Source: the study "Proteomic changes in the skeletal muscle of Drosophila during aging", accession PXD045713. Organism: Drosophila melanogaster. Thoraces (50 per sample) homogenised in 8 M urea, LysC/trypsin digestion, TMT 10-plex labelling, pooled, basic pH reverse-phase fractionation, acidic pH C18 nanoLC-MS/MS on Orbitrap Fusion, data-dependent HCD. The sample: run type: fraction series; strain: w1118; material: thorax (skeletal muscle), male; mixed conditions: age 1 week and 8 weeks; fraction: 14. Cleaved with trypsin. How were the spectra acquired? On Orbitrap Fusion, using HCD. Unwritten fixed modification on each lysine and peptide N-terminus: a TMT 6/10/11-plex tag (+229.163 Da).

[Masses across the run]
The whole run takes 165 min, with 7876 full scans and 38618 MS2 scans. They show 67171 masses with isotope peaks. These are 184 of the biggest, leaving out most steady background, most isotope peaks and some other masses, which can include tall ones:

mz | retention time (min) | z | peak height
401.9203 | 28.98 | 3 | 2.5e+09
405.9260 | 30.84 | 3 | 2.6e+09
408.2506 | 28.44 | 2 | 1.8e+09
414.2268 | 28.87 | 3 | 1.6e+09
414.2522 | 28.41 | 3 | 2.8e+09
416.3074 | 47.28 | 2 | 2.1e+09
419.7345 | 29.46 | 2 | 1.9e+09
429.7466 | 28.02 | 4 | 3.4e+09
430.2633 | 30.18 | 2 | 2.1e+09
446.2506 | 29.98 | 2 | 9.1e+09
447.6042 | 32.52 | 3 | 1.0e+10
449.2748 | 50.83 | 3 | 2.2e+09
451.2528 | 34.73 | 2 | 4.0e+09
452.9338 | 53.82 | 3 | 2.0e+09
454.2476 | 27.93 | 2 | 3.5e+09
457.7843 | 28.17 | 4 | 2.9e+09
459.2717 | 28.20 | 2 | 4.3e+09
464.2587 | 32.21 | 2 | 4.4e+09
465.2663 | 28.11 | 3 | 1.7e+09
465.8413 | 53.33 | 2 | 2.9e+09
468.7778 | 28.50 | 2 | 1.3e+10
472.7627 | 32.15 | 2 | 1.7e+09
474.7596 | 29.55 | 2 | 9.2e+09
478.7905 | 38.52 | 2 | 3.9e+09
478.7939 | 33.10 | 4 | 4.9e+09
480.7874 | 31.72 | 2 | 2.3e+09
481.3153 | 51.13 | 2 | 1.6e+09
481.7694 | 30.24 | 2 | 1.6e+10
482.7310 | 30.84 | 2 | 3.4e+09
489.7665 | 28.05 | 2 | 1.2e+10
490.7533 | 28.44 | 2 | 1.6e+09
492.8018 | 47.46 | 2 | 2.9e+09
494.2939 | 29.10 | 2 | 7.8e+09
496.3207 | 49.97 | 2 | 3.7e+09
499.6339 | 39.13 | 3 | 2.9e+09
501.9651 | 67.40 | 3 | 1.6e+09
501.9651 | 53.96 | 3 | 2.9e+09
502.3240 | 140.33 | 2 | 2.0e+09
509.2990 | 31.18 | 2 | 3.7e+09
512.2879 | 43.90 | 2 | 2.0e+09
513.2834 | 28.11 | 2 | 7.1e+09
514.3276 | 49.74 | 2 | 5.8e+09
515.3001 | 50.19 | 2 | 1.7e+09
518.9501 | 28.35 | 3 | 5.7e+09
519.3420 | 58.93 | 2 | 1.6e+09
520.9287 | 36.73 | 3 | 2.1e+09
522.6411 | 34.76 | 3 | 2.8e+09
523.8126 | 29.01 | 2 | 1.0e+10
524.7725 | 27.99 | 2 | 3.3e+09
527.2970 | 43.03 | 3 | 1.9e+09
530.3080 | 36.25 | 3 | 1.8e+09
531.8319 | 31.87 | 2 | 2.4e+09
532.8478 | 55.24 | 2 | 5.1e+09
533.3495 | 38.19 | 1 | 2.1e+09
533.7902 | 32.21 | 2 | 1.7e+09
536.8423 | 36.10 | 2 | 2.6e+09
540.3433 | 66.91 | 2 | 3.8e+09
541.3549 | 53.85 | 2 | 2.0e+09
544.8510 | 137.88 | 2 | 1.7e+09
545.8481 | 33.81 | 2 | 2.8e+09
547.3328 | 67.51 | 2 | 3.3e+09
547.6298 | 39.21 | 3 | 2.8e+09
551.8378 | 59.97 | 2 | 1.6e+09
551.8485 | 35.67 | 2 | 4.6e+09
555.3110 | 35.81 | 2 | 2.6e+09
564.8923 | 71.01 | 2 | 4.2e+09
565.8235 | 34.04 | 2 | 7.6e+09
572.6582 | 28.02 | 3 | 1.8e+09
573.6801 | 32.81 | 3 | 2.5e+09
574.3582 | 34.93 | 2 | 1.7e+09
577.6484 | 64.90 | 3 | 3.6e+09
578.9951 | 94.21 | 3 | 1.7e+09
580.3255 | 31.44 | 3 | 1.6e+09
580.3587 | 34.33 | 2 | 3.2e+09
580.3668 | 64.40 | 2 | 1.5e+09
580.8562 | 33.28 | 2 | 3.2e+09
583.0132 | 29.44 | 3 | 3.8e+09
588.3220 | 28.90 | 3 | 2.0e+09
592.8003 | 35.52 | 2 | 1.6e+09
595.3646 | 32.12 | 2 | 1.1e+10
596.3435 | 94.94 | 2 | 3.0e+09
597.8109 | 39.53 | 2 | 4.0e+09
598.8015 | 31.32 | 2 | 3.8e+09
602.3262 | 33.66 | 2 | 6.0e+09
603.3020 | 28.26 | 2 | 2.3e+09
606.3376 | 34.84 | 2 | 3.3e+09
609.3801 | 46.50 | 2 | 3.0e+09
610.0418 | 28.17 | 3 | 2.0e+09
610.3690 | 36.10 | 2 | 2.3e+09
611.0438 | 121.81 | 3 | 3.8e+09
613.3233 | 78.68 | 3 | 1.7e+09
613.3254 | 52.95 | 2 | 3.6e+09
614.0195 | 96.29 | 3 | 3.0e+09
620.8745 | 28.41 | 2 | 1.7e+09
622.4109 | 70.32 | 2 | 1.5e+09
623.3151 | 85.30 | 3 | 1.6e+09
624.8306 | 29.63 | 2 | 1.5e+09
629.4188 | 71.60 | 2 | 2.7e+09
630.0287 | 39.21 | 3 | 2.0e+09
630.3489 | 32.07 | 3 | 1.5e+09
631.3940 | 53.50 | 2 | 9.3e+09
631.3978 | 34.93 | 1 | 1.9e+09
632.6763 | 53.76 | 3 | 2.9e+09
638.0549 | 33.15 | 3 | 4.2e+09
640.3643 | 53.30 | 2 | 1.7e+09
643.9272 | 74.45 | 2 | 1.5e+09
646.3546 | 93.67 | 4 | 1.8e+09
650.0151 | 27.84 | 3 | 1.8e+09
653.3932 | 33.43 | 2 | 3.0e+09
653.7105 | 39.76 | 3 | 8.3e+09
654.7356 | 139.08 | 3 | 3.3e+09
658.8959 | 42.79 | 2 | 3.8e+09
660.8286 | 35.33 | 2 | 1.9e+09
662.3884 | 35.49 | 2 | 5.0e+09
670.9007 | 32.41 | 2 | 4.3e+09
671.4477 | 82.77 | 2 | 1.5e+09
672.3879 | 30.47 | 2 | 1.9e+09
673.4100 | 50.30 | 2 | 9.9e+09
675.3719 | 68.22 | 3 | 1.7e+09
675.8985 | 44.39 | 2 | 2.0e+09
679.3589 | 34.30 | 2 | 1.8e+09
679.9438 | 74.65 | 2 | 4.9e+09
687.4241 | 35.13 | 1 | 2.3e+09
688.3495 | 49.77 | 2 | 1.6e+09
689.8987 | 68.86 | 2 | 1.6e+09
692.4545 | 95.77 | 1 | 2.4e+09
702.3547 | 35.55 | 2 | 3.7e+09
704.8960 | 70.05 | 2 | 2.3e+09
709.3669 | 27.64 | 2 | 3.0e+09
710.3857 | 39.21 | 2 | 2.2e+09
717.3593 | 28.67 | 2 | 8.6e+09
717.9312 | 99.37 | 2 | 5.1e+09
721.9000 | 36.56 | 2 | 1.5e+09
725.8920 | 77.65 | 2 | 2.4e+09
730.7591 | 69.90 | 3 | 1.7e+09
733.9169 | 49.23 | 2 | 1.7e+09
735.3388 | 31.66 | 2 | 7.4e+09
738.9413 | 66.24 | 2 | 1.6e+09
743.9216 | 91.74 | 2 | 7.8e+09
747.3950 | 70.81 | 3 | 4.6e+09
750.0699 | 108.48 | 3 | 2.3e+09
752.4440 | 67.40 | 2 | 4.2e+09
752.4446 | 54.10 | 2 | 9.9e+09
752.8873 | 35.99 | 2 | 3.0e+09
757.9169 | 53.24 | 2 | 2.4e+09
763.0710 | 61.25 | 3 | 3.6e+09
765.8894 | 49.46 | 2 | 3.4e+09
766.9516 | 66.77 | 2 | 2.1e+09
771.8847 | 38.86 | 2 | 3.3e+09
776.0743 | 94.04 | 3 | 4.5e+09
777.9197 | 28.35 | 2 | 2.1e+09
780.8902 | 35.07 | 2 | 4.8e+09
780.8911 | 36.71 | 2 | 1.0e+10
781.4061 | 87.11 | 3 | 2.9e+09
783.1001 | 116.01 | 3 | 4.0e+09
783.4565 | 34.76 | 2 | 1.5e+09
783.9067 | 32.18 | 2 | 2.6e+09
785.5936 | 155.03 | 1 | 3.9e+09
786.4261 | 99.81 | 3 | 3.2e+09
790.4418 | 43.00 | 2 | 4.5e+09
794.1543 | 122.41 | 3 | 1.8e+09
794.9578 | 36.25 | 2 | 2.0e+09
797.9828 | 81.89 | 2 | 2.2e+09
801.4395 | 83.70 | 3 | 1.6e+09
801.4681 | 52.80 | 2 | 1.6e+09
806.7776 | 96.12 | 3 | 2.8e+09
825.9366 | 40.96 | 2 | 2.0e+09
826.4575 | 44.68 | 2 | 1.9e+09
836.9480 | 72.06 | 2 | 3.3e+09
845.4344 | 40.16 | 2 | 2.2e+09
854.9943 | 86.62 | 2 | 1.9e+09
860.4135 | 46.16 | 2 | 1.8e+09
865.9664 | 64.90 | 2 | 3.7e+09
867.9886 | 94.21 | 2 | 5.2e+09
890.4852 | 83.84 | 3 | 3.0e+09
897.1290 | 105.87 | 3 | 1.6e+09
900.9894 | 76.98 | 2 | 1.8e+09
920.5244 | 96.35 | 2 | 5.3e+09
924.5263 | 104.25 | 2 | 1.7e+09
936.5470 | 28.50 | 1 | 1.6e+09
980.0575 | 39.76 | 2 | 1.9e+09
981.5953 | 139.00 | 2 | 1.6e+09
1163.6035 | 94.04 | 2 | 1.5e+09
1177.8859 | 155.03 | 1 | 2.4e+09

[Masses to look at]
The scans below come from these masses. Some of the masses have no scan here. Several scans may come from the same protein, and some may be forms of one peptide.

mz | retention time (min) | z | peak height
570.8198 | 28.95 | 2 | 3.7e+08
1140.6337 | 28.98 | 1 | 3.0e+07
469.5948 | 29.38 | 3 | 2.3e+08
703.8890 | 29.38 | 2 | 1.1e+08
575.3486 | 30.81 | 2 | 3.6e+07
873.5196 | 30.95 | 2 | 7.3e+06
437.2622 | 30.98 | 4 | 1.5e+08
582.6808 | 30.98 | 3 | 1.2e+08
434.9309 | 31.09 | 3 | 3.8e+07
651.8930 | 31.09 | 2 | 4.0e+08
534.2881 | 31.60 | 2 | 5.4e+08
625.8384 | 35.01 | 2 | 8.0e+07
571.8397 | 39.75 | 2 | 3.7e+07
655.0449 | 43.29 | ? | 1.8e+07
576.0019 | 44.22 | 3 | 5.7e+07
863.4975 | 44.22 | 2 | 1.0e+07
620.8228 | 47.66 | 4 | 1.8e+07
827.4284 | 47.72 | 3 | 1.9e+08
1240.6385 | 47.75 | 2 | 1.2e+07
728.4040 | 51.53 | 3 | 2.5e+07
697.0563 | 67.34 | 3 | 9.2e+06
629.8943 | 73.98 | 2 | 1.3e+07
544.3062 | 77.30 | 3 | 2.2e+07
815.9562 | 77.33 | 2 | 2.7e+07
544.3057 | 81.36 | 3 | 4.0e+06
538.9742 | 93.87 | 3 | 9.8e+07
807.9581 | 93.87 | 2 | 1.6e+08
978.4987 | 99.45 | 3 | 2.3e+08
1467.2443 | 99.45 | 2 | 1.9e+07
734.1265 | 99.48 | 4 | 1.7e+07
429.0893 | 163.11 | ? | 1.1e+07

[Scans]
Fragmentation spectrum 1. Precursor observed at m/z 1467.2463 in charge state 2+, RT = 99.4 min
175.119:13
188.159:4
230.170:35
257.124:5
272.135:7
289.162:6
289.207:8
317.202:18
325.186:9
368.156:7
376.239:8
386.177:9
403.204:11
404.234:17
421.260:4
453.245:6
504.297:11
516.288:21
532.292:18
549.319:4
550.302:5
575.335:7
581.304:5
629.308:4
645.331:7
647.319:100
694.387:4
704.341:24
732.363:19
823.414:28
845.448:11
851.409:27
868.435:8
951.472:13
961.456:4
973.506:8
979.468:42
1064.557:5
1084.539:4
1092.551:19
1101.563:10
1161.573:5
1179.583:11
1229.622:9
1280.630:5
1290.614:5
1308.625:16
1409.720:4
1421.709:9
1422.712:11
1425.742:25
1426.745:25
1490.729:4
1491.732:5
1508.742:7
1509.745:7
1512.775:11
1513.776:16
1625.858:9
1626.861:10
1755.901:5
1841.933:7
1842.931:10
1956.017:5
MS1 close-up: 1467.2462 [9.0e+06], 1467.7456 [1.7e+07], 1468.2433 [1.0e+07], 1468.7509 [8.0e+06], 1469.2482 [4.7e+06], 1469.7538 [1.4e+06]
Interpretation: SSQDGFQLSELSPVQQQLSEINNR
Confidence in the match: firm
Other candidates: none in contention
From: Short stop, isoform H (shot, A1Z9J3)
Peaks accounted for:
mz,ion
175.119,y1
289.162,y2
403.204,y3
516.288,y4
645.331,y5
732.363,y6
845.448,y7
973.506,y8
1101.563,y9
1229.622,y10
1425.742,y12
1512.775,y13
1625.858,y14
1841.933,y16
317.202,b1
404.234,b2
532.292,b3
647.319,b4
704.341,b5
851.409,b6
979.468,b7
1092.551,b8
1179.583,b9
1308.625,b10
1421.709,b11
1508.742,b12
272.135,y2-NH3
386.177,y3-NH3
1084.539,y9-NH3
629.308,b4-H2O
961.456,b7-H2O
1161.573,b9-H2O
1290.614,b10-H2O
1490.729,b12-H2O
289.207,a1
376.239,a2
504.297,a3
823.414,a6
951.472,a7
1064.557,a8
1280.630,a10
257.124,int QQ
325.186,int PVQ
453.245,int PVQQ
581.304,int PVQQQ
694.387,int PVQQQL
230.170,tag ion
1422.712,b11 iso1
1426.745,y12 iso1
1491.732,b12-H2O iso1
1509.745,b12 iso1
1513.776,y13 iso1
1626.861,y14 iso1
1842.931,y16 iso1

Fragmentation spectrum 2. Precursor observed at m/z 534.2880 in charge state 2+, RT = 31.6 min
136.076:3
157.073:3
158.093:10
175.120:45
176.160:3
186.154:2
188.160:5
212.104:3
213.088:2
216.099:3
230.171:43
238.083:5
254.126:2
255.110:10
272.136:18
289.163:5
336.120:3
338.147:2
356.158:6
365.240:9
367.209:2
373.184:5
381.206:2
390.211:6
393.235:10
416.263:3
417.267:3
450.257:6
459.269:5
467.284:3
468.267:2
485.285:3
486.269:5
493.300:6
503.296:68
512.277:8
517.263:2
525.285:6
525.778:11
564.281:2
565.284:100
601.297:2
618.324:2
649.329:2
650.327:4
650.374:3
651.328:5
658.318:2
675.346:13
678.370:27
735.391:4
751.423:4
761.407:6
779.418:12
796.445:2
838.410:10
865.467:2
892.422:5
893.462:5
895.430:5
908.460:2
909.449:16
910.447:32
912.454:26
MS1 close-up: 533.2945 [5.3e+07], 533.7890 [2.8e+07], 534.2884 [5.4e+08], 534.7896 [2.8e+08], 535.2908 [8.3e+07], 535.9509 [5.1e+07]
Interpretation: YGDLTNR
Confidence in the match: firm
Other candidates: none in contention
From: Short stop, isoform H (shot, A1Z9J3)
Peaks accounted for:
mz,ion
175.120,y1
289.163,y2
390.211,y3
503.296,y4
618.324,y5
675.346,y6
393.235,b1
450.257,b2
565.284,b3
678.370,b4
779.418,b5
893.462,b6
158.093,y1-NH3
272.136,y2-NH3
373.184,y3-NH3
485.285,y4-H2O
486.269,y4-NH3
601.297,y5-NH3
658.318,y6-NH3
761.407,b5-H2O
365.240,a1
650.374,a4
751.423,a5
865.467,a6
525.285,prec-H2O 2+
525.778,prec-NH3 2+
216.099,int TN
136.076,imm(Y)
230.171,tag ion

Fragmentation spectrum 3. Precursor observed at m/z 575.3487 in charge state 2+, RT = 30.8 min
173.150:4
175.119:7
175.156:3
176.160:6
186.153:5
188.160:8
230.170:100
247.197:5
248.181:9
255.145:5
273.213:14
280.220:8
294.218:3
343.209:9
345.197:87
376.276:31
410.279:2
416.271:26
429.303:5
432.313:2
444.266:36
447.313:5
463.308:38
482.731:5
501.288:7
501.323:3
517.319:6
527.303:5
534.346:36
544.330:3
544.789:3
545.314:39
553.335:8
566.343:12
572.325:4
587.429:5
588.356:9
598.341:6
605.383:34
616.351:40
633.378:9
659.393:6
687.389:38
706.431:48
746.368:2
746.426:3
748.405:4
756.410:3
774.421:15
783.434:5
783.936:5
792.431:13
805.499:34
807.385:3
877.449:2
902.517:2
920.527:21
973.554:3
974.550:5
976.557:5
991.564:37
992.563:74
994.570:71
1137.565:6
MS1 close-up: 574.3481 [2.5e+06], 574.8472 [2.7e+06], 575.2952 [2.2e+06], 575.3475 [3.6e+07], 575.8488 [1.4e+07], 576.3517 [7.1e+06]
Interpretation: DVTAASK
Confidence in the match: firm
Other candidates: none in contention
From: Short stop, isoform H (shot, A1Z9J3)
Peaks accounted for:
mz,ion
376.276,y1
463.308,y2
534.346,y3
605.383,y4
706.431,y5
805.499,y6
345.197,b1
444.266,b2
545.314,b3
616.351,b4
687.389,b5
774.421,b6
588.356,y4-NH3
527.303,b3-H2O
598.341,b4-H2O
756.410,b6-H2O
416.271,a2
517.319,a3
659.393,a5
746.426,a6
566.343,prec-H2O 2+
230.170,tag ion

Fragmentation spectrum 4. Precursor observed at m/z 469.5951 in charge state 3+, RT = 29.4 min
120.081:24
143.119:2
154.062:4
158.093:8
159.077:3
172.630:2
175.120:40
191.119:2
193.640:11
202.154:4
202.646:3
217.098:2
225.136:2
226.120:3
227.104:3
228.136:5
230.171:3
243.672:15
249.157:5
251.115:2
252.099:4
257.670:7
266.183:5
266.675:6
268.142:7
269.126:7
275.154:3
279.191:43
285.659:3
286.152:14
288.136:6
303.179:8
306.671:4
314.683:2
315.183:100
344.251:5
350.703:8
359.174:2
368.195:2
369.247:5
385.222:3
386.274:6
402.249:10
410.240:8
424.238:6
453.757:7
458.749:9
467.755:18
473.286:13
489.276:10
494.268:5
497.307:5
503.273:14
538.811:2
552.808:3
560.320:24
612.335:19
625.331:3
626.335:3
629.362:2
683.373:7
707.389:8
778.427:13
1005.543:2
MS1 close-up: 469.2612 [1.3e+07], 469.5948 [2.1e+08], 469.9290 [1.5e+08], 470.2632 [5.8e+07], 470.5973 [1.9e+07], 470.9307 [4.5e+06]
Interpretation: RQDAFSAVQR
Confidence in the match: firm
Other candidates: none in contention
From: Short stop, isoform H (shot, A1Z9J3)
Peaks accounted for:
mz,ion
175.120,y1
303.179,y2
402.249,y3
473.286,y4
560.320,y5
707.389,y6
778.427,y7
386.274,b1
193.640,b1 2+
257.670,b2 2+
629.362,b3
315.183,b3 2+
350.703,b4 2+
424.238,b5 2+
467.755,b6 2+
1005.543,b7
503.273,b7 2+
552.808,b8 2+
158.093,y1-NH3
286.152,y2-NH3
385.222,y3-NH3
497.307,b2-NH3
249.157,b2-NH3 2+
612.335,b3-NH3
306.671,b3-NH3 2+
683.373,b4-NH3
458.749,b6-H2O 2+
494.268,b7-H2O 2+
159.077,int SA
228.136,int VQ
120.081,imm(F)
230.171,tag ion

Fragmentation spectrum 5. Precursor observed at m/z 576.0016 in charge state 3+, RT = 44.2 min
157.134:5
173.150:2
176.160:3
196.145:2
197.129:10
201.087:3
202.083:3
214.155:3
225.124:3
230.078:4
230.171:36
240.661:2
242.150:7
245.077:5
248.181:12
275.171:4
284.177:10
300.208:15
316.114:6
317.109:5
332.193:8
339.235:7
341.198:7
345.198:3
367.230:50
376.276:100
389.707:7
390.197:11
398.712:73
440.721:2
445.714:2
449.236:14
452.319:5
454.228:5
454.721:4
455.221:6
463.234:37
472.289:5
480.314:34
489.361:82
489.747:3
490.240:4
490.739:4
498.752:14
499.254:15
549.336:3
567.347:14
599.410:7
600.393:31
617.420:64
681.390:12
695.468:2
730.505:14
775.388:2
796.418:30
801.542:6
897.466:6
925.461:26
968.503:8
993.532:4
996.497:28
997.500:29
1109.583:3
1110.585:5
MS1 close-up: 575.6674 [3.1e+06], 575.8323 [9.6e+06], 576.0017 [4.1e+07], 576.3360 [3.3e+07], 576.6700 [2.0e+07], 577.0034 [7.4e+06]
Interpretation: HISNDEAIQLK
Confidence in the match: firm
Other candidates: none in contention
From: Short stop, isoform H (shot, A1Z9J3)
Peaks accounted for:
mz,ion
376.276,y1
489.361,y2
617.420,y3
730.505,y4
801.542,y5
367.230,b1
480.314,b2
240.661,b2 2+
567.347,b3
284.177,b3 2+
681.390,b4
341.198,b4 2+
796.418,b5
398.712,b5 2+
925.461,b6
463.234,b6 2+
996.497,b7
498.752,b7 2+
1109.583,b8
599.410,y3-H2O
600.393,y3-NH3
549.336,b3-H2O
275.171,b3-H2O 2+
332.193,b4-H2O 2+
389.707,b5-H2O 2+
390.197,b5-NH3 2+
454.228,b6-H2O 2+
454.721,b6-NH3 2+
489.747,b7-H2O 2+
490.240,b7-NH3 2+
339.235,a1
452.319,a2
897.466,a6
968.503,a7
201.087,int EA
202.083,int SN
214.155,int IQ-CO
230.078,int ND
242.150,int IQ
245.077,int DE
316.114,int DEA
317.109,int SND
230.171,tag ion
490.739,b7-NH3 2+ iso1
499.254,b7 2+ iso1
997.500,b7 iso1

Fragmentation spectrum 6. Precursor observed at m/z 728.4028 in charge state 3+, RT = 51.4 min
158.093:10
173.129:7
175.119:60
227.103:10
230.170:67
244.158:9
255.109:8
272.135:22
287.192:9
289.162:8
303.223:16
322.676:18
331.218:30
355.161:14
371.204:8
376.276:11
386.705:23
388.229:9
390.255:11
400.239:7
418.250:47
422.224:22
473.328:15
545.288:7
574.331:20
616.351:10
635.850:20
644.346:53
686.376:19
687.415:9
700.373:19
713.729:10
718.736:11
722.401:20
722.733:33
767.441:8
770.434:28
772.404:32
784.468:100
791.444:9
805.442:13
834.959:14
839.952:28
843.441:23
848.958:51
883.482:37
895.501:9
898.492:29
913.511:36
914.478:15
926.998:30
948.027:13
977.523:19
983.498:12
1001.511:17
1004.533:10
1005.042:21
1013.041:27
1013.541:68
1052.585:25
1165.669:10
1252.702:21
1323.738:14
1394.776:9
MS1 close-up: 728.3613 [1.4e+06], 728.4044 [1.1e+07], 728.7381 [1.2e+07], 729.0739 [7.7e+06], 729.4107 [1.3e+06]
Interpretation: TSPEQAASIREPLSVVNR
Confidence in the match: firm
Other candidates: none in contention
From: Short stop, isoform H (shot, A1Z9J3)
Peaks accounted for:
mz,ion
175.119,y1
289.162,y2
388.229,y3
574.331,y5
687.415,y6
784.468,y7
913.511,y8
770.434,y14 2+
834.959,y15 2+
883.482,y16 2+
926.998,y17 2+
331.218,b1
418.250,b2
644.346,b4
772.404,b5
843.441,b6
914.478,b7
1001.511,b8
635.850,b10 2+
700.373,b11 2+
805.442,b13 2+
848.958,b14 2+
898.492,b15 2+
948.027,b16 2+
1005.042,b17 2+
158.093,y1-NH3
272.135,y2-NH3
371.204,y3-NH3
767.441,y7-NH3
895.501,y8-H2O
1052.585,y9-NH3
1165.669,y10-NH3
1323.738,y12-NH3
1394.776,y13-NH3
400.239,b2-H2O
983.498,b8-H2O
839.952,b14-H2O 2+
303.223,a1
390.255,a2
616.351,a4
722.401,prec-H2O 3+
722.733,prec-NH3 3+
227.103,int PE
355.161,int PEQ
230.170,tag ion

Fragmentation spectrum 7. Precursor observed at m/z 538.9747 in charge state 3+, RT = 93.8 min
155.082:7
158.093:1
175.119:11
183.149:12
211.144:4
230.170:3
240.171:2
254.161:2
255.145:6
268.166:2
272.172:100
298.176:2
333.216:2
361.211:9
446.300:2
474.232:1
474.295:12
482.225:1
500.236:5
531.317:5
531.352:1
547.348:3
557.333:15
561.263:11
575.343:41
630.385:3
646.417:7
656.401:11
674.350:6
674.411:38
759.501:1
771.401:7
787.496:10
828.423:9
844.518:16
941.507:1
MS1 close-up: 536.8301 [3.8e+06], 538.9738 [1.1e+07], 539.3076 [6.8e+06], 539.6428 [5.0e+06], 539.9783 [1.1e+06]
Interpretation: MLTVLGPISSDPR
Confidence in the match: firm
Other candidates: none in contention
From: Short stop, isoform H (shot, A1Z9J3)
Peaks accounted for:
mz,ion
175.119,y1
272.172,y2
474.232,y4
561.263,y5
674.350,y6
771.401,y7
828.423,y8
941.507,y9
361.211,b1
474.295,b2
575.343,b3
674.411,b4
787.496,b5
844.518,b6
158.093,y1-NH3
254.161,y2-H2O
255.145,y2-NH3
557.333,b3-H2O
656.401,b4-H2O
333.216,a1
446.300,a2
547.348,a3
646.417,a4
759.501,a5
155.082,int GP
183.149,int PI-CO
211.144,int PI
268.166,int LGP
298.176,int PIS
500.236,int PISSD
230.170,tag ion

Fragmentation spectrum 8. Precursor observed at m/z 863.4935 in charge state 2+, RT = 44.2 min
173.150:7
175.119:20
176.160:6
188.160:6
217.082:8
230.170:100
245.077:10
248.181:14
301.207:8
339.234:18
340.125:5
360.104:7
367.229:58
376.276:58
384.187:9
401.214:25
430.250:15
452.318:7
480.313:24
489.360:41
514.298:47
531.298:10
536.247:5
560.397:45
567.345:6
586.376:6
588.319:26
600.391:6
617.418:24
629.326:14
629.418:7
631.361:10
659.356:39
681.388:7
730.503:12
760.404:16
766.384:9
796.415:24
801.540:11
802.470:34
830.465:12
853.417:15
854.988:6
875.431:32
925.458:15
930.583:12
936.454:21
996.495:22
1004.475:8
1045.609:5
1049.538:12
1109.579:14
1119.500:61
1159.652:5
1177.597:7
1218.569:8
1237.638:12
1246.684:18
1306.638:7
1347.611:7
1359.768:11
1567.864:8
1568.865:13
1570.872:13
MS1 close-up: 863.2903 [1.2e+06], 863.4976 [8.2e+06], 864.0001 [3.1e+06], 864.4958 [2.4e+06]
Same neutral mass as scan 5, at another charge and at about the same time. Shared peaks include scan 5's b6, b7, b8, y1, y2, y3, y4 and y5.
Interpretation: HISNDEAIQLK
Confidence in the match: good
Other candidates: none in contention
From: Short stop, isoform H (shot, A1Z9J3)
Peaks accounted for:
mz,ion
376.276,y1
489.360,y2
617.418,y3
730.503,y4
801.540,y5
930.583,y6
1045.609,y7
1159.652,y8
1246.684,y9
1359.768,y10
367.229,b1
480.313,b2
567.345,b3
681.388,b4
796.415,b5
925.458,b6
996.495,b7
1109.579,b8
1237.638,b9
600.391,y3-NH3
514.298,y7-H2O 2+
339.234,a1
452.318,a2
854.988,prec-NH3 2+
217.082,int DE-CO
245.077,int DE
230.170,tag ion
Probably mixed in: AETGATDEDVEQLM(ox)SHDLPER, 3+, precursor 863.41. Ions: y1 175.119, y3 401.214, b2 430.250, b3 531.298, b4 588.319, y5 629.326, b5 659.356, b6 760.404, y6 766.384, y7 853.417, b7 875.431, b8 1004.475, b9 1119.500, b10 1218.569, b11 1347.611

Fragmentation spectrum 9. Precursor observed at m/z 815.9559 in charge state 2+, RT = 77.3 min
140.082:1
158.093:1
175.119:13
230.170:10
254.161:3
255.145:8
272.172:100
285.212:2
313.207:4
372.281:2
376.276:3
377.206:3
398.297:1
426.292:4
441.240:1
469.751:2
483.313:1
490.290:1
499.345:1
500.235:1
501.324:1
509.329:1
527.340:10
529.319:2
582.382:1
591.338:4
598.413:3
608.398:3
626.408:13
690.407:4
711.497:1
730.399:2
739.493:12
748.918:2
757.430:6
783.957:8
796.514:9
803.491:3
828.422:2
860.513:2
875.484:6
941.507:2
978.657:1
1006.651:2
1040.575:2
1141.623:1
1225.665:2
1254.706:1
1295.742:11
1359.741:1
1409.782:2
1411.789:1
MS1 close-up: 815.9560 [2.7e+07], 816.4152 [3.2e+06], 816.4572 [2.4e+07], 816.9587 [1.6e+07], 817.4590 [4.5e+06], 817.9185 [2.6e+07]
Compared with scan 7, this peptide measures about 15.99 Da heavier. Recurring here: that scan's y1, y2, y8 and y9. Shifted by that mass: that scan's b1 to 377.206, b2 to 490.290, b3 to 591.338, b4 to 690.407, b5 to 803.491.
Interpretation: M(ox)LTVLGPISSDPR
Confidence in the match: firm
Other candidates: none in contention
From: Short stop, isoform H (shot, A1Z9J3)
Peaks accounted for:
mz,ion
175.119,y1
272.172,y2
828.422,y8
941.507,y9
1040.575,y10
1141.623,y11
1254.706,y12
377.206,b1
490.290,b2
591.338,b3
690.407,b4
803.491,b5
860.513,b6
1359.741,b11
158.093,y1-NH3
254.161,y2-H2O
255.145,y2-NH3
426.292,b2-CH4SO
527.340,b3-CH4SO
626.408,b4-CH4SO
739.493,b5-CH4SO
796.514,b6-CH4SO
1006.651,b8-CH4SO
1295.742,b11-CH4SO
783.957,prec-CH4SO 2+
500.235,int PISSD
230.170,tag ion

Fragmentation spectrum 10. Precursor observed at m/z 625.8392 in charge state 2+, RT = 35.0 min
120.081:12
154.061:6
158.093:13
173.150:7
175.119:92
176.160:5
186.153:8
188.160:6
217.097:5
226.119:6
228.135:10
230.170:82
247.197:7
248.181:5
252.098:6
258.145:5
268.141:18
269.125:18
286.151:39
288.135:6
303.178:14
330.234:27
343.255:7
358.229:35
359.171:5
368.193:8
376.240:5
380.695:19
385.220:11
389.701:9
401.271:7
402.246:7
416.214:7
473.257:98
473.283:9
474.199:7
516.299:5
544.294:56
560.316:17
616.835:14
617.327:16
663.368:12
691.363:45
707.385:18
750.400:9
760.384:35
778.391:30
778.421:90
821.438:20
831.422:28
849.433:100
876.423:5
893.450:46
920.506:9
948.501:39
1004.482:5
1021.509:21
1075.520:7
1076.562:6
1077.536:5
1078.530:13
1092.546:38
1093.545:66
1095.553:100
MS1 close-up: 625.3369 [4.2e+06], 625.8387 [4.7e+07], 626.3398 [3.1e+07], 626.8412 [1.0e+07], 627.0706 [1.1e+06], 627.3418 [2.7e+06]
Relative to scan 4, this peptide measures about 156.10 Da lighter. Shared peaks include scan 4's y1, y2, y3, y4, y5, y6 and y7. Shifted by that mass: that scan's b3 to 473.257 (b2 here), b7 to 849.433 (b6 here).
Interpretation: QDAFSAVQR
Confidence in the match: firm
Other candidates: none in contention
From: Short stop, isoform H (shot, A1Z9J3)
Peaks accounted for:
mz,ion
175.119,y1
303.178,y2
402.246,y3
473.283,y4
560.316,y5
707.385,y6
778.421,y7
893.450,y8
358.229,b1
473.257,b2
544.294,b3
691.363,b4
778.391,b5
849.433,b6
948.501,b7
1076.562,b8
158.093,y1-NH3
286.151,y2-NH3
385.220,y3-NH3
876.423,y8-NH3
760.384,b5-H2O
831.422,b6-H2O
330.234,a1
516.299,a3
663.368,a4
750.400,a5
821.438,a6
920.506,a7
616.835,prec-H2O 2+
617.327,prec-NH3 2+
228.135,int VQ
258.145,int SAV
120.081,imm(F)
230.170,tag ion

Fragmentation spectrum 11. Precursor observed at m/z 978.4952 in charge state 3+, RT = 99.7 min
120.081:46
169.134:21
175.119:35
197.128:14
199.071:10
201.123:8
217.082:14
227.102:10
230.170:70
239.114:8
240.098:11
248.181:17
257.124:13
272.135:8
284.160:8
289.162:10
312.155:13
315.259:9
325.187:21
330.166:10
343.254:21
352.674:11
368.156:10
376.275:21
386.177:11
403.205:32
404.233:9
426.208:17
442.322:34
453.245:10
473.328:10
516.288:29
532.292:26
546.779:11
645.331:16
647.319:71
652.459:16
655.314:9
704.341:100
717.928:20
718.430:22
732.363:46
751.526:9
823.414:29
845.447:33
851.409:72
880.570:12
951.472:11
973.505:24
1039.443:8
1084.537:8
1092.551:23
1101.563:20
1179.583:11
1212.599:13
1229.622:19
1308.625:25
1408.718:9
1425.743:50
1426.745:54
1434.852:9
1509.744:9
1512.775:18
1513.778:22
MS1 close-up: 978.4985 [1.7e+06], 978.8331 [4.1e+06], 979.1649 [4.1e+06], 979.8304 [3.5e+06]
Same neutral mass as scan 1, at another charge and at about the same time. Shared peaks include that scan's y5, y6, y7, y8, y9, y10, y12 and y13.
Interpretation: SSQDGFQLSELSPVQQQLSEINNR
Confidence in the match: firm
Other candidates: none in contention
From: Short stop, isoform H (shot, A1Z9J3)
Peaks accounted for:
mz,ion
175.119,y1
289.162,y2
403.205,y3
516.288,y4
645.331,y5
732.363,y6
845.447,y7
973.505,y8
1101.563,y9
1229.622,y10
1425.743,y12
1512.775,y13
404.233,b2
532.292,b3
647.319,b4
704.341,b5
851.409,b6
1092.551,b8
1179.583,b9
1308.625,b10
272.135,y2-NH3
386.177,y3-NH3
1084.537,y9-NH3
1212.599,y10-NH3
1408.718,y12-NH3
823.414,a6
169.134,int PV-CO
197.128,int PV
199.071,int SE-H2O
201.123,int LS
217.082,int SE
257.124,int QQ
284.160,int SPV
312.155,int LSE-H2O
325.187,int PVQ
330.166,int LSE
453.245,int PVQQ
120.081,imm(F)
230.170,tag ion
1426.745,y12 iso1
1513.778,y13 iso1

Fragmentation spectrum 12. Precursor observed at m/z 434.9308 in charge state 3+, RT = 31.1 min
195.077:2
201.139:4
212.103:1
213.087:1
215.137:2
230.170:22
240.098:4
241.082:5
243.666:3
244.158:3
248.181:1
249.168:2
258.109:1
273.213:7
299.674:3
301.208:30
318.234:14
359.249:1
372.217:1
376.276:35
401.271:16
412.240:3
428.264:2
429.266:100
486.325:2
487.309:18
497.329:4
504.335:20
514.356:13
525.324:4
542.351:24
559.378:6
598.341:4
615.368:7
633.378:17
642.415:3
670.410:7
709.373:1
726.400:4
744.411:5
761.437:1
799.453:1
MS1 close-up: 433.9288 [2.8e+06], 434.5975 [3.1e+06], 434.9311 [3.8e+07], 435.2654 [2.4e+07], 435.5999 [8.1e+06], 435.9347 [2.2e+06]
Interpretation: AQLQEQK
Confidence in the match: firm
Other candidates: none in contention
From: Short stop, isoform H (shot, A1Z9J3)
Peaks accounted for:
mz,ion
376.276,y1
504.335,y2
633.378,y3
761.437,y4
301.208,b1
429.266,b2
542.351,b3
670.410,b4
799.453,b5
359.249,y1-NH3
486.325,y2-H2O
487.309,y2-NH3
244.158,y2-NH3 2+
615.368,y3-H2O
744.411,y4-NH3
372.217,y4-H2O 2+
412.240,b2-NH3
525.324,b3-NH3
273.213,a1
401.271,a2
514.356,a3
642.415,a4
240.098,int QE-H2O
258.109,int QE
230.170,tag ion

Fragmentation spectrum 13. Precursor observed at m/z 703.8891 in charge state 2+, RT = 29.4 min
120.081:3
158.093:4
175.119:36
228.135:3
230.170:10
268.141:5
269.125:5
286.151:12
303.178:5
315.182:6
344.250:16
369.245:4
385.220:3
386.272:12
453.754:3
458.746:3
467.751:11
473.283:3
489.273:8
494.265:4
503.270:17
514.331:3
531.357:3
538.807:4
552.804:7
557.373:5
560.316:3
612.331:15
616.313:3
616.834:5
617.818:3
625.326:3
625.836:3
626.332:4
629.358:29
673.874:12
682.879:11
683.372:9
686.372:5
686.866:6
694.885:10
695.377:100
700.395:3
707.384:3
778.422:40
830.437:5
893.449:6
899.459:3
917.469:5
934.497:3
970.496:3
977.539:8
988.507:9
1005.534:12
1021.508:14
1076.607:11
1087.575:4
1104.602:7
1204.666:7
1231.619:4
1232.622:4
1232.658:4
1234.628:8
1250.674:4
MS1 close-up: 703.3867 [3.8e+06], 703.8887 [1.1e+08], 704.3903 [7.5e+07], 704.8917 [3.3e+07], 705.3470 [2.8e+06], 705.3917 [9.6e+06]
Same neutral mass as scan 4, in a different charge state and at about the same time. The peaks in common include that scan's b7 2+, b8 2+, y1, y2, y4, y5, y6 and y7.
Interpretation: RQDAFSAVQR
Confidence in the match: firm
Other candidates: none in contention
From: Short stop, isoform H (shot, A1Z9J3)
Peaks accounted for:
mz,ion
175.119,y1
303.178,y2
473.283,y4
560.316,y5
707.384,y6
778.422,y7
893.449,y8
1021.508,y9
386.272,b1
514.331,b2
629.358,b3
700.395,b4
934.497,b6
467.751,b6 2+
1005.534,b7
503.270,b7 2+
1104.602,b8
552.804,b8 2+
1232.658,b9
616.834,b9 2+
158.093,y1-NH3
286.151,y2-NH3
385.220,y3-NH3
612.331,b3-NH3
683.372,b4-NH3
830.437,b5-NH3
917.469,b6-NH3
458.746,b6-H2O 2+
988.507,b7-NH3
494.265,b7-H2O 2+
1087.575,b8-NH3
977.539,a7
1076.607,a8
1204.666,a9
694.885,prec-H2O 2+
695.377,prec-NH3 2+
228.135,int VQ
120.081,imm(F)
230.170,tag ion

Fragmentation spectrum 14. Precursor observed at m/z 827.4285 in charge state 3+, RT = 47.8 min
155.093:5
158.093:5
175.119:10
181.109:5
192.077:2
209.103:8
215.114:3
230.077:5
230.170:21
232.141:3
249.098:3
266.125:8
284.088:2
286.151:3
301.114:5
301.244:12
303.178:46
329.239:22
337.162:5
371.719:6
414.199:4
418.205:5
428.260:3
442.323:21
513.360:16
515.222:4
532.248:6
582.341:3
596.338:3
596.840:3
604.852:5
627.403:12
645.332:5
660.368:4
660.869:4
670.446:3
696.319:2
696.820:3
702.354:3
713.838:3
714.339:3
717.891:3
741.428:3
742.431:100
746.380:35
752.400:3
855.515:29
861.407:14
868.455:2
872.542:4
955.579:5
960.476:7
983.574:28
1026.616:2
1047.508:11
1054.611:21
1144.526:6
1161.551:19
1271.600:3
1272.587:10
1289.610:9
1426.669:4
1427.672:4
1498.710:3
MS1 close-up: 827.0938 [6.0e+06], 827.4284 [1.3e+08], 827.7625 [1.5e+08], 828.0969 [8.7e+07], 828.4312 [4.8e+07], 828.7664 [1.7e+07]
Interpretation: VLANDIQAHQNSVDTLNDAGR
Confidence in the match: firm
Other candidates: none in contention
From: Short stop, isoform H (shot, A1Z9J3)
Peaks accounted for:
mz,ion
175.119,y1
232.141,y2
303.178,y3
418.205,y4
532.248,y5
645.332,y6
746.380,y7
861.407,y8
960.476,y9
1047.508,y10
1161.551,y11
1289.610,y12
1426.669,y13
713.838,y13 2+
329.239,b1
442.323,b2
513.360,b3
627.403,b4
742.431,b5
855.515,b6
983.574,b7
1054.611,b8
596.338,b9 2+
660.368,b10 2+
158.093,y1-NH3
215.114,y2-NH3
286.151,y3-NH3
515.222,y5-NH3
1144.526,y11-NH3
1271.600,y12-H2O
1272.587,y12-NH3
301.244,a1
955.579,a7
1026.616,a8
181.109,int AH-CO
209.103,int AH
230.077,int ND
266.125,int HQ
301.114,int AND
337.162,int QAH
414.199,int LAND
230.170,tag ion
596.840,b9 2+ iso1
660.869,b10 2+ iso1
714.339,y13 2+ iso1
1427.672,y13 iso1

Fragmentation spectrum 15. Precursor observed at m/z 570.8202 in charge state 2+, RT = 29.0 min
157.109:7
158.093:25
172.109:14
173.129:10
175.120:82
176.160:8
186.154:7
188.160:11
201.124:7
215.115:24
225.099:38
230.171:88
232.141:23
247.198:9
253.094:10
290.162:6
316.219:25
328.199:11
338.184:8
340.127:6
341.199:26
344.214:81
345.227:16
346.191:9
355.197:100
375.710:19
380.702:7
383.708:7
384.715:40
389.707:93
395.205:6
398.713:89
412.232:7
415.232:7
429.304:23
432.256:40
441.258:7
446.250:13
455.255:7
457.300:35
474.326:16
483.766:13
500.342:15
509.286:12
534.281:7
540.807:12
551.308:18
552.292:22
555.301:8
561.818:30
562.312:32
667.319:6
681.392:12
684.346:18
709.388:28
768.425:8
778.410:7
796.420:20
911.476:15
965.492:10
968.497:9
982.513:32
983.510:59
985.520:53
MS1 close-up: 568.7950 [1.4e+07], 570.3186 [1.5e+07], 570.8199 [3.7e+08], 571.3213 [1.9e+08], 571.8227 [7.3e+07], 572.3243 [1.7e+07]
Interpretation: NLDHSLGR
Confidence in the match: firm
Other candidates: none in contention
From: Short stop, isoform H (shot, A1Z9J3)
Peaks accounted for:
mz,ion
175.120,y1
232.141,y2
345.227,y3
432.256,y4
684.346,y6
344.214,b1
457.300,b2
709.388,b4
355.197,b4 2+
796.420,b5
398.713,b5 2+
455.255,b6 2+
483.766,b7 2+
157.109,y1-H2O
158.093,y1-NH3
215.115,y2-NH3
328.199,y3-NH3
415.232,y4-NH3
551.308,y5-H2O
552.292,y5-NH3
667.319,y6-NH3
555.301,b3-NH3
346.191,b4-H2O 2+
778.410,b5-H2O
389.707,b5-H2O 2+
446.250,b6-H2O 2+
316.219,a1
429.304,a2
681.392,a4
768.425,a5
561.818,prec-H2O 2+
562.312,prec-NH3 2+
173.129,int SL-CO
201.124,int SL
225.099,int HS
253.094,int DH
338.184,int HSL
340.127,int DHS
395.205,int HSLG
230.171,tag ion

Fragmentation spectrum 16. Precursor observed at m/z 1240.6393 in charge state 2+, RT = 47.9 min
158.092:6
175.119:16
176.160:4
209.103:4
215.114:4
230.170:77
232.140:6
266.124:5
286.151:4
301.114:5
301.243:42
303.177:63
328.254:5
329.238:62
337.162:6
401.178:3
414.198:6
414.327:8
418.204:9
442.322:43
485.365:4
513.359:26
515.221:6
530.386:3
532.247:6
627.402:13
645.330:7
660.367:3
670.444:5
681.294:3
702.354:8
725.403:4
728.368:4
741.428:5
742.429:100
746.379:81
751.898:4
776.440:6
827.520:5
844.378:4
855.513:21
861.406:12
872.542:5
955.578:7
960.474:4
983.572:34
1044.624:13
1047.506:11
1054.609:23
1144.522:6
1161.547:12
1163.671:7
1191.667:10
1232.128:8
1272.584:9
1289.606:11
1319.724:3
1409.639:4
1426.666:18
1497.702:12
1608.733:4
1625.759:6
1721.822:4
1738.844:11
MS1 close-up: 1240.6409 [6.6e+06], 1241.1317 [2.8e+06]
Same neutral mass as scan 14, in a different charge state and at about the same time. Recurring here: that scan's y6, y7, y8, y9, y10, y11, y12 and y13.
Interpretation: VLANDIQAHQNSVDTLNDAGR
Confidence in the match: firm
Other candidates: none in contention
From: Short stop, isoform H (shot, A1Z9J3)
Peaks accounted for:
mz,ion
175.119,y1
232.140,y2
303.177,y3
418.204,y4
532.247,y5
645.330,y6
746.379,y7
861.406,y8
960.474,y9
1047.506,y10
1161.547,y11
1289.606,y12
1426.666,y13
1497.702,y14
1625.759,y15
1738.844,y16
329.238,b1
442.322,b2
513.359,b3
627.402,b4
742.429,b5
855.513,b6
983.572,b7
1054.609,b8
1191.667,b9
1319.724,b10
660.367,b10 2+
158.092,y1-NH3
215.114,y2-NH3
286.151,y3-NH3
401.178,y4-NH3
515.221,y5-NH3
728.368,y7-H2O
844.378,y8-NH3
1144.522,y11-NH3
1272.584,y12-NH3
1409.639,y13-NH3
1608.733,y15-NH3
1721.822,y16-NH3
725.403,b5-NH3
751.898,b12-H2O 2+
301.243,a1
414.327,a2
485.365,a3
827.520,a6
955.578,a7
1163.671,a9
1232.128,prec-NH3 2+
209.103,int AH
266.124,int HQ
301.114,int AND
337.162,int QAH
414.198,int LAND
230.170,tag ion

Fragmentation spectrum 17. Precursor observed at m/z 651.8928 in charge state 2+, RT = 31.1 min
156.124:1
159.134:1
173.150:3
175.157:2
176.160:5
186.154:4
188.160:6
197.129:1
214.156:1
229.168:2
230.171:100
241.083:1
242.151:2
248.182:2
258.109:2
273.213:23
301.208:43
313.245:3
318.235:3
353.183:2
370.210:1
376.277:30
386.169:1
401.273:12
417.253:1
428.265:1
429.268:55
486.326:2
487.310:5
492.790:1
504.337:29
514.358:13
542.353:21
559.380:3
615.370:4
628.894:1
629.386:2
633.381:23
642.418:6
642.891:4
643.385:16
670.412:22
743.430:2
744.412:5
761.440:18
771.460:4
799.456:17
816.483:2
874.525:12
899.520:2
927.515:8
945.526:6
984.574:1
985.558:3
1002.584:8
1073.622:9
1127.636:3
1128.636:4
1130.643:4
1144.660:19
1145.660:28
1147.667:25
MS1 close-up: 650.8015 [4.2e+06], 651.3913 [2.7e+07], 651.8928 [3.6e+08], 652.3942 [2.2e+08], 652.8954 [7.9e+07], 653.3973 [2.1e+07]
The same neutral mass as scan 12, at another charge and at about the same time. The peaks in common include scan 12's b2, b3, b4, b5, y1, y2, y3 and y4.
Interpretation: AQLQEQK
Confidence in the match: firm
Other candidates: none in contention
From: Short stop, isoform H (shot, A1Z9J3)
Peaks accounted for:
mz,ion
376.277,y1
504.337,y2
633.381,y3
761.440,y4
874.525,y5
1002.584,y6
301.208,b1
429.268,b2
542.353,b3
670.412,b4
799.456,b5
927.515,b6
486.326,y2-H2O
487.310,y2-NH3
615.370,y3-H2O
743.430,y4-H2O
744.412,y4-NH3
984.574,y6-H2O
985.558,y6-NH3
492.790,y6-H2O 2+
273.213,a1
401.273,a2
514.358,a3
642.418,a4
771.460,a5
899.520,a6
642.891,prec-H2O 2+
643.385,prec-NH3 2+
214.156,int QL-CO
242.151,int QL
258.109,int QE
370.210,int QLQ
386.169,int QEQ
230.171,tag ion

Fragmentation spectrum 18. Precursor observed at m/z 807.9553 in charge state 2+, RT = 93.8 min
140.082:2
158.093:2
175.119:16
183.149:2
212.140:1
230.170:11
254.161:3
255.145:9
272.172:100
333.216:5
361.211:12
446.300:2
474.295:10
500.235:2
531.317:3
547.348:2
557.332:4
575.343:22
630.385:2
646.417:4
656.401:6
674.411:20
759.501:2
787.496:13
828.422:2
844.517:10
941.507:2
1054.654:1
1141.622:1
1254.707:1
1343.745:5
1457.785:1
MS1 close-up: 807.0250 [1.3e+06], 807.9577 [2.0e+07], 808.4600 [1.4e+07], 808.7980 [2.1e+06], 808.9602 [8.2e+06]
Same neutral mass as scan 7, at another charge and at about the same time. Recurring here: scan 7's b3, b4, b5, b6, y1, y2, y8 and y9.
Interpretation: MLTVLGPISSDPR
Confidence in the match: firm
Other candidates: none in contention
From: Short stop, isoform H (shot, A1Z9J3)
Peaks accounted for:
mz,ion
175.119,y1
272.172,y2
828.422,y8
941.507,y9
1141.622,y11
1254.707,y12
361.211,b1
474.295,b2
575.343,b3
674.411,b4
787.496,b5
844.517,b6
1054.654,b8
1343.745,b11
158.093,y1-NH3
254.161,y2-H2O
255.145,y2-NH3
557.332,b3-H2O
656.401,b4-H2O
333.216,a1
446.300,a2
547.348,a3
646.417,a4
759.501,a5
500.235,int PISSD
230.170,tag ion

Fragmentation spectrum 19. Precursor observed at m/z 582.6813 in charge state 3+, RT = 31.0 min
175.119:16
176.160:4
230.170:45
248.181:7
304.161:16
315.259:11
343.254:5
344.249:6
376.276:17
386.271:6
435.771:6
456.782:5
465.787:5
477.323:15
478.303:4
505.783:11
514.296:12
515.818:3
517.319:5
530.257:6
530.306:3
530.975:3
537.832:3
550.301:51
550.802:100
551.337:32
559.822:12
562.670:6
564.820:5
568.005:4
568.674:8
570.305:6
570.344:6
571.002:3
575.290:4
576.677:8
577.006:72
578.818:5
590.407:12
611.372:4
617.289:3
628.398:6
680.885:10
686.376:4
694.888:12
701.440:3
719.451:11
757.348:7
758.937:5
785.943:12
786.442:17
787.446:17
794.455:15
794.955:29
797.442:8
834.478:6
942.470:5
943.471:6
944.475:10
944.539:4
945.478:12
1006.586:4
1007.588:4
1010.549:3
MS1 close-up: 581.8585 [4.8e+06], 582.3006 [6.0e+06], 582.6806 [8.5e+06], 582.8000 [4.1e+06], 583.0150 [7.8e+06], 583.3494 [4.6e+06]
Interpretation: RLEAGRDELTK
Confidence in the match: firm
Other candidates: none in contention
From: Short stop, isoform H (shot, A1Z9J3)
Peaks accounted for:
mz,ion
376.276,y1
477.323,y2
590.407,y3
719.451,y4
834.478,y5
559.822,y8 2+
680.885,y10 2+
386.271,b1
628.398,b3
456.782,b6 2+
514.296,b7 2+
578.818,b8 2+
701.440,y4-H2O
611.372,b3-NH3
1010.549,b7-NH3
505.783,b7-NH3 2+
570.305,b8-NH3 2+
576.677,prec-H2O 3+
577.006,prec-NH3 3+
230.170,tag ion

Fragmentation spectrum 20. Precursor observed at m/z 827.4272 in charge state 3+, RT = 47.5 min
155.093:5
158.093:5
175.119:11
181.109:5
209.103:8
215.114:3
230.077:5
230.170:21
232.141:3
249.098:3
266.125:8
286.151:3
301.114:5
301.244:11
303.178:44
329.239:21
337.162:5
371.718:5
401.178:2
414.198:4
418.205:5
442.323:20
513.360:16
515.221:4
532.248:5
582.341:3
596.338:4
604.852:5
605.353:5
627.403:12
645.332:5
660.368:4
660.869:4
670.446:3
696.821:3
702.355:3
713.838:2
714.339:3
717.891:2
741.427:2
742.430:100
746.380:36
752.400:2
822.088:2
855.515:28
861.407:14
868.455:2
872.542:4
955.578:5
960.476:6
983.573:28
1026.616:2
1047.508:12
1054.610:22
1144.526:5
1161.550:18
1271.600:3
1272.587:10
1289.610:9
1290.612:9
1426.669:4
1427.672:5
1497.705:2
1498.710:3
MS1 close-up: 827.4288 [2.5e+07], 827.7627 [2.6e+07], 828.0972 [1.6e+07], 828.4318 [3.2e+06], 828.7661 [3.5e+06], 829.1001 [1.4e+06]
The same precursor as scan 14 and at about the same time. Shared peaks include scan 14's y7, y8, y9, y10, y11, y12, y13 and y13 2+.
Interpretation: VLANDIQAHQNSVDTLNDAGR
Confidence in the match: firm
Other candidates: none in contention
From: Short stop, isoform H (shot, A1Z9J3)
Peaks accounted for:
mz,ion
175.119,y1
232.141,y2
303.178,y3
418.205,y4
532.248,y5
645.332,y6
746.380,y7
861.407,y8
960.476,y9
1047.508,y10
1161.550,y11
1289.610,y12
1426.669,y13
713.838,y13 2+
1497.705,y14
329.239,b1
442.323,b2
513.360,b3
627.403,b4
742.430,b5
855.515,b6
983.573,b7
1054.610,b8
596.338,b9 2+
660.368,b10 2+
158.093,y1-NH3
215.114,y2-NH3
286.151,y3-NH3
401.178,y4-NH3
515.221,y5-NH3
1144.526,y11-NH3
1271.600,y12-H2O
1272.587,y12-NH3
301.244,a1
955.578,a7
1026.616,a8
181.109,int AH-CO
209.103,int AH
230.077,int ND
266.125,int HQ
301.114,int AND
337.162,int QAH
414.198,int LAND
230.170,tag ion
660.869,b10 2+ iso1
714.339,y13 2+ iso1
1290.612,y12 iso1
1427.672,y13 iso1
1498.710,y14 iso1

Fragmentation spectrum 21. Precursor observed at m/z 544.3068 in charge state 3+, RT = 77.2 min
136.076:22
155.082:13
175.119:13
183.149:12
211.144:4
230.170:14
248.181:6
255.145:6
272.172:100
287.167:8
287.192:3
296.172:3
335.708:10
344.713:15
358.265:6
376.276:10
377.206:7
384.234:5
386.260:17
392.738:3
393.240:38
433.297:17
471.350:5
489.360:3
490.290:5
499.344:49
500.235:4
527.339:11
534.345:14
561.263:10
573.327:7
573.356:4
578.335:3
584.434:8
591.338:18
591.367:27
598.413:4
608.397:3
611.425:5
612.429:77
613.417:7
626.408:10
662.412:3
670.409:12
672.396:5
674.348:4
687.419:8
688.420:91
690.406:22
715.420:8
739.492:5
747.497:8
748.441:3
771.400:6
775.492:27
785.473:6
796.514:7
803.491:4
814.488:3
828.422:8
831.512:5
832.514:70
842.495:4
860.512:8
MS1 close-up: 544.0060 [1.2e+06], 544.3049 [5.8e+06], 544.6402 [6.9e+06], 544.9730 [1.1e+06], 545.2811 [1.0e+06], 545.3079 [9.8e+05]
The same neutral mass as scan 9, in a different charge state and at about the same time. Recurring here: scan 9's b2, b3, b4, b5, b6, y1, y2 and y8.
Interpretation: M(ox)LTVLGPISSDPR
Confidence in the match: firm
Other candidates: none in contention
From: Short stop, isoform H (shot, A1Z9J3)
Peaks accounted for:
mz,ion
175.119,y1
272.172,y2
561.263,y5
674.348,y6
771.400,y7
828.422,y8
377.206,b1
490.290,b2
591.338,b3
690.406,b4
803.491,b5
860.512,b6
255.145,y2-NH3
527.339,b3-CH4SO
573.327,b3-H2O
626.408,b4-CH4SO
672.396,b4-H2O
739.492,b5-CH4SO
785.473,b5-H2O
796.514,b6-CH4SO
842.495,b6-H2O
662.412,a4
775.492,a5
832.514,a6
500.235,int PISSD
230.170,tag ion

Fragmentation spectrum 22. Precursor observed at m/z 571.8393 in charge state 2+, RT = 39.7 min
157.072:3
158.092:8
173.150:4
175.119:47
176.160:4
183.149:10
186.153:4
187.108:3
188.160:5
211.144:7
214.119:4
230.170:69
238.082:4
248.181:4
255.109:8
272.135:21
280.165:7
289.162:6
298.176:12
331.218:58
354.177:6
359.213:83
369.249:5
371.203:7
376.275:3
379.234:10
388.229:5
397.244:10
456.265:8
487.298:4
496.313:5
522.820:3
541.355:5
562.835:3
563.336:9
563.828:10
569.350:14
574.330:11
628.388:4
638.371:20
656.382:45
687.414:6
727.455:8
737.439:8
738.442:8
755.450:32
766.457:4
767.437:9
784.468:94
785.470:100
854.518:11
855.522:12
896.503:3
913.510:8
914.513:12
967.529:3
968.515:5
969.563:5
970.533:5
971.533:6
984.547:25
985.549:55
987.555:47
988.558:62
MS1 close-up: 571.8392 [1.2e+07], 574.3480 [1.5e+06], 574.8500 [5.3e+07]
Compared with scan 6, the neutral mass is about 1040.52 Da lighter. Shared peaks include scan 6's y1, y2, y3, y5, y6 and y7.
Interpretation: EPLSVVNR
Confidence in the match: firm
Other candidates: none in contention
From: Short stop, isoform H (shot, A1Z9J3)
Peaks accounted for:
mz,ion
175.119,y1
289.162,y2
388.229,y3
487.298,y4
574.330,y5
687.414,y6
784.468,y7
359.213,b1
456.265,b2
569.350,b3
656.382,b4
755.450,b5
854.518,b6
158.092,y1-NH3
272.135,y2-NH3
371.203,y3-NH3
766.457,y7-H2O
767.437,y7-NH3
638.371,b4-H2O
737.439,b5-H2O
331.218,a1
541.355,a3
628.388,a4
727.455,a5
562.835,prec-H2O 2+
183.149,int PL-CO
187.108,int SV
211.144,int PL
214.119,int VN
280.165,int PLS-H2O
298.176,int PLS
397.244,int PLSV
496.313,int PLSVV
230.170,tag ion

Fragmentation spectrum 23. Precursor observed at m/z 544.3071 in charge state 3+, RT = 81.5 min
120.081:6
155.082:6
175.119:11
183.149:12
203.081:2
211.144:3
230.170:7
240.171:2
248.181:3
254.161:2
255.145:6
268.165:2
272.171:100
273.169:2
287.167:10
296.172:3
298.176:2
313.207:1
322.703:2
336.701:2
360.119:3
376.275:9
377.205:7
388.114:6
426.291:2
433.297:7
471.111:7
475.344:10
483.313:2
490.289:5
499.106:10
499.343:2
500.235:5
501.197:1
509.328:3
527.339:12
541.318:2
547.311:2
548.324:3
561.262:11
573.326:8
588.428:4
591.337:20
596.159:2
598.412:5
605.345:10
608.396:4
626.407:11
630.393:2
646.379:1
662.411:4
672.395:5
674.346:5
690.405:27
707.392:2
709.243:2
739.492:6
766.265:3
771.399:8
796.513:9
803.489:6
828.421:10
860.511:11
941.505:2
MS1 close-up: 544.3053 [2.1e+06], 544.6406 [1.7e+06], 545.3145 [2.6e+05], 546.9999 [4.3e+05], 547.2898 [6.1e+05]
Same precursor as scan 21, but 4 min later. The peaks in common include scan 21's b5, b6, y1, y2, y5, y6, y7 and y8.
Interpretation: M(ox)LTVLGPISSDPR
Confidence in the match: firm
Other candidates: none in contention
From: Short stop, isoform H (shot, A1Z9J3)
Peaks accounted for:
mz,ion
175.119,y1
272.171,y2
561.262,y5
674.346,y6
771.399,y7
828.421,y8
941.505,y9
377.205,b1
490.289,b2
591.337,b3
690.405,b4
803.489,b5
860.511,b6
254.161,y2-H2O
255.145,y2-NH3
426.291,b2-CH4SO
527.339,b3-CH4SO
573.326,b3-H2O
626.407,b4-CH4SO
672.395,b4-H2O
739.492,b5-CH4SO
796.513,b6-CH4SO
662.411,a4
155.082,int GP
183.149,int PI-CO
211.144,int PI
268.165,int LGP
298.176,int PIS
500.235,int PISSD
230.170,tag ion

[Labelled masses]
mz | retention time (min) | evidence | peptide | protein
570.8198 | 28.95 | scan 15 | NLDHSLGR | shot
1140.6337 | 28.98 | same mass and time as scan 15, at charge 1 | NLDHSLGR | shot
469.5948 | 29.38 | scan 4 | RQDAFSAVQR | shot
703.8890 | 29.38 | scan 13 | RQDAFSAVQR | shot
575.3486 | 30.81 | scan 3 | DVTAASK | shot
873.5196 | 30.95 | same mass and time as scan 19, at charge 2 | RLEAGRDELTK | shot
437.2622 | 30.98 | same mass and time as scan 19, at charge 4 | RLEAGRDELTK | shot
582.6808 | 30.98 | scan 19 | RLEAGRDELTK | shot
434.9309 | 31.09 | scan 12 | AQLQEQK | shot
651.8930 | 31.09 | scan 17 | AQLQEQK | shot
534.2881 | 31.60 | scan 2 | YGDLTNR | shot
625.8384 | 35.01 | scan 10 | QDAFSAVQR | shot
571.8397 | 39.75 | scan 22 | EPLSVVNR | shot
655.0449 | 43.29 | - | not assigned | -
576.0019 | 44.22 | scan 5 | HISNDEAIQLK | shot
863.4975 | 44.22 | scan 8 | HISNDEAIQLK | shot
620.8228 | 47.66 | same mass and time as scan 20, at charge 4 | VLANDIQAHQNSVDTLNDAGR | shot
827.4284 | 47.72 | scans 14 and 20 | VLANDIQAHQNSVDTLNDAGR | shot
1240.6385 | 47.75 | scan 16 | VLANDIQAHQNSVDTLNDAGR | shot
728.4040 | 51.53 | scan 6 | TSPEQAASIREPLSVVNR | shot
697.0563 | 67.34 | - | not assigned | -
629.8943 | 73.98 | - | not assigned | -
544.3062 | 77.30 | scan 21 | M(ox)LTVLGPISSDPR | shot
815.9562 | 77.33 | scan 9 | M(ox)LTVLGPISSDPR | shot
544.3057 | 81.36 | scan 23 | M(ox)LTVLGPISSDPR | shot
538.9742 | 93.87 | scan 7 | MLTVLGPISSDPR | shot
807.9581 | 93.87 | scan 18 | MLTVLGPISSDPR | shot
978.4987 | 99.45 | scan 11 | SSQDGFQLSELSPVQQQLSEINNR | shot
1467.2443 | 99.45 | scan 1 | SSQDGFQLSELSPVQQQLSEINNR | shot
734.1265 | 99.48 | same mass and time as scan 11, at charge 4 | SSQDGFQLSELSPVQQQLSEINNR | shot
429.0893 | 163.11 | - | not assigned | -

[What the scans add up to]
- Scans 1, 2, 3, 4, 5, 6, 7, 8, 9, 10, 11, 12, 13, 14, 15, 16, 17, 18, 19, 20, 21, 22 and 23: 13 peptides of Short stop, isoform H (shot, A1Z9J3). These scans cover residues 5050-5060, 5645-5668, 5814-5826, 6233-6240, 6590-6596, 6840-6850, 6860-6866, 7037-7043, 7250-7259, 7489-7506 and 7572-7592 of its 8805 residues.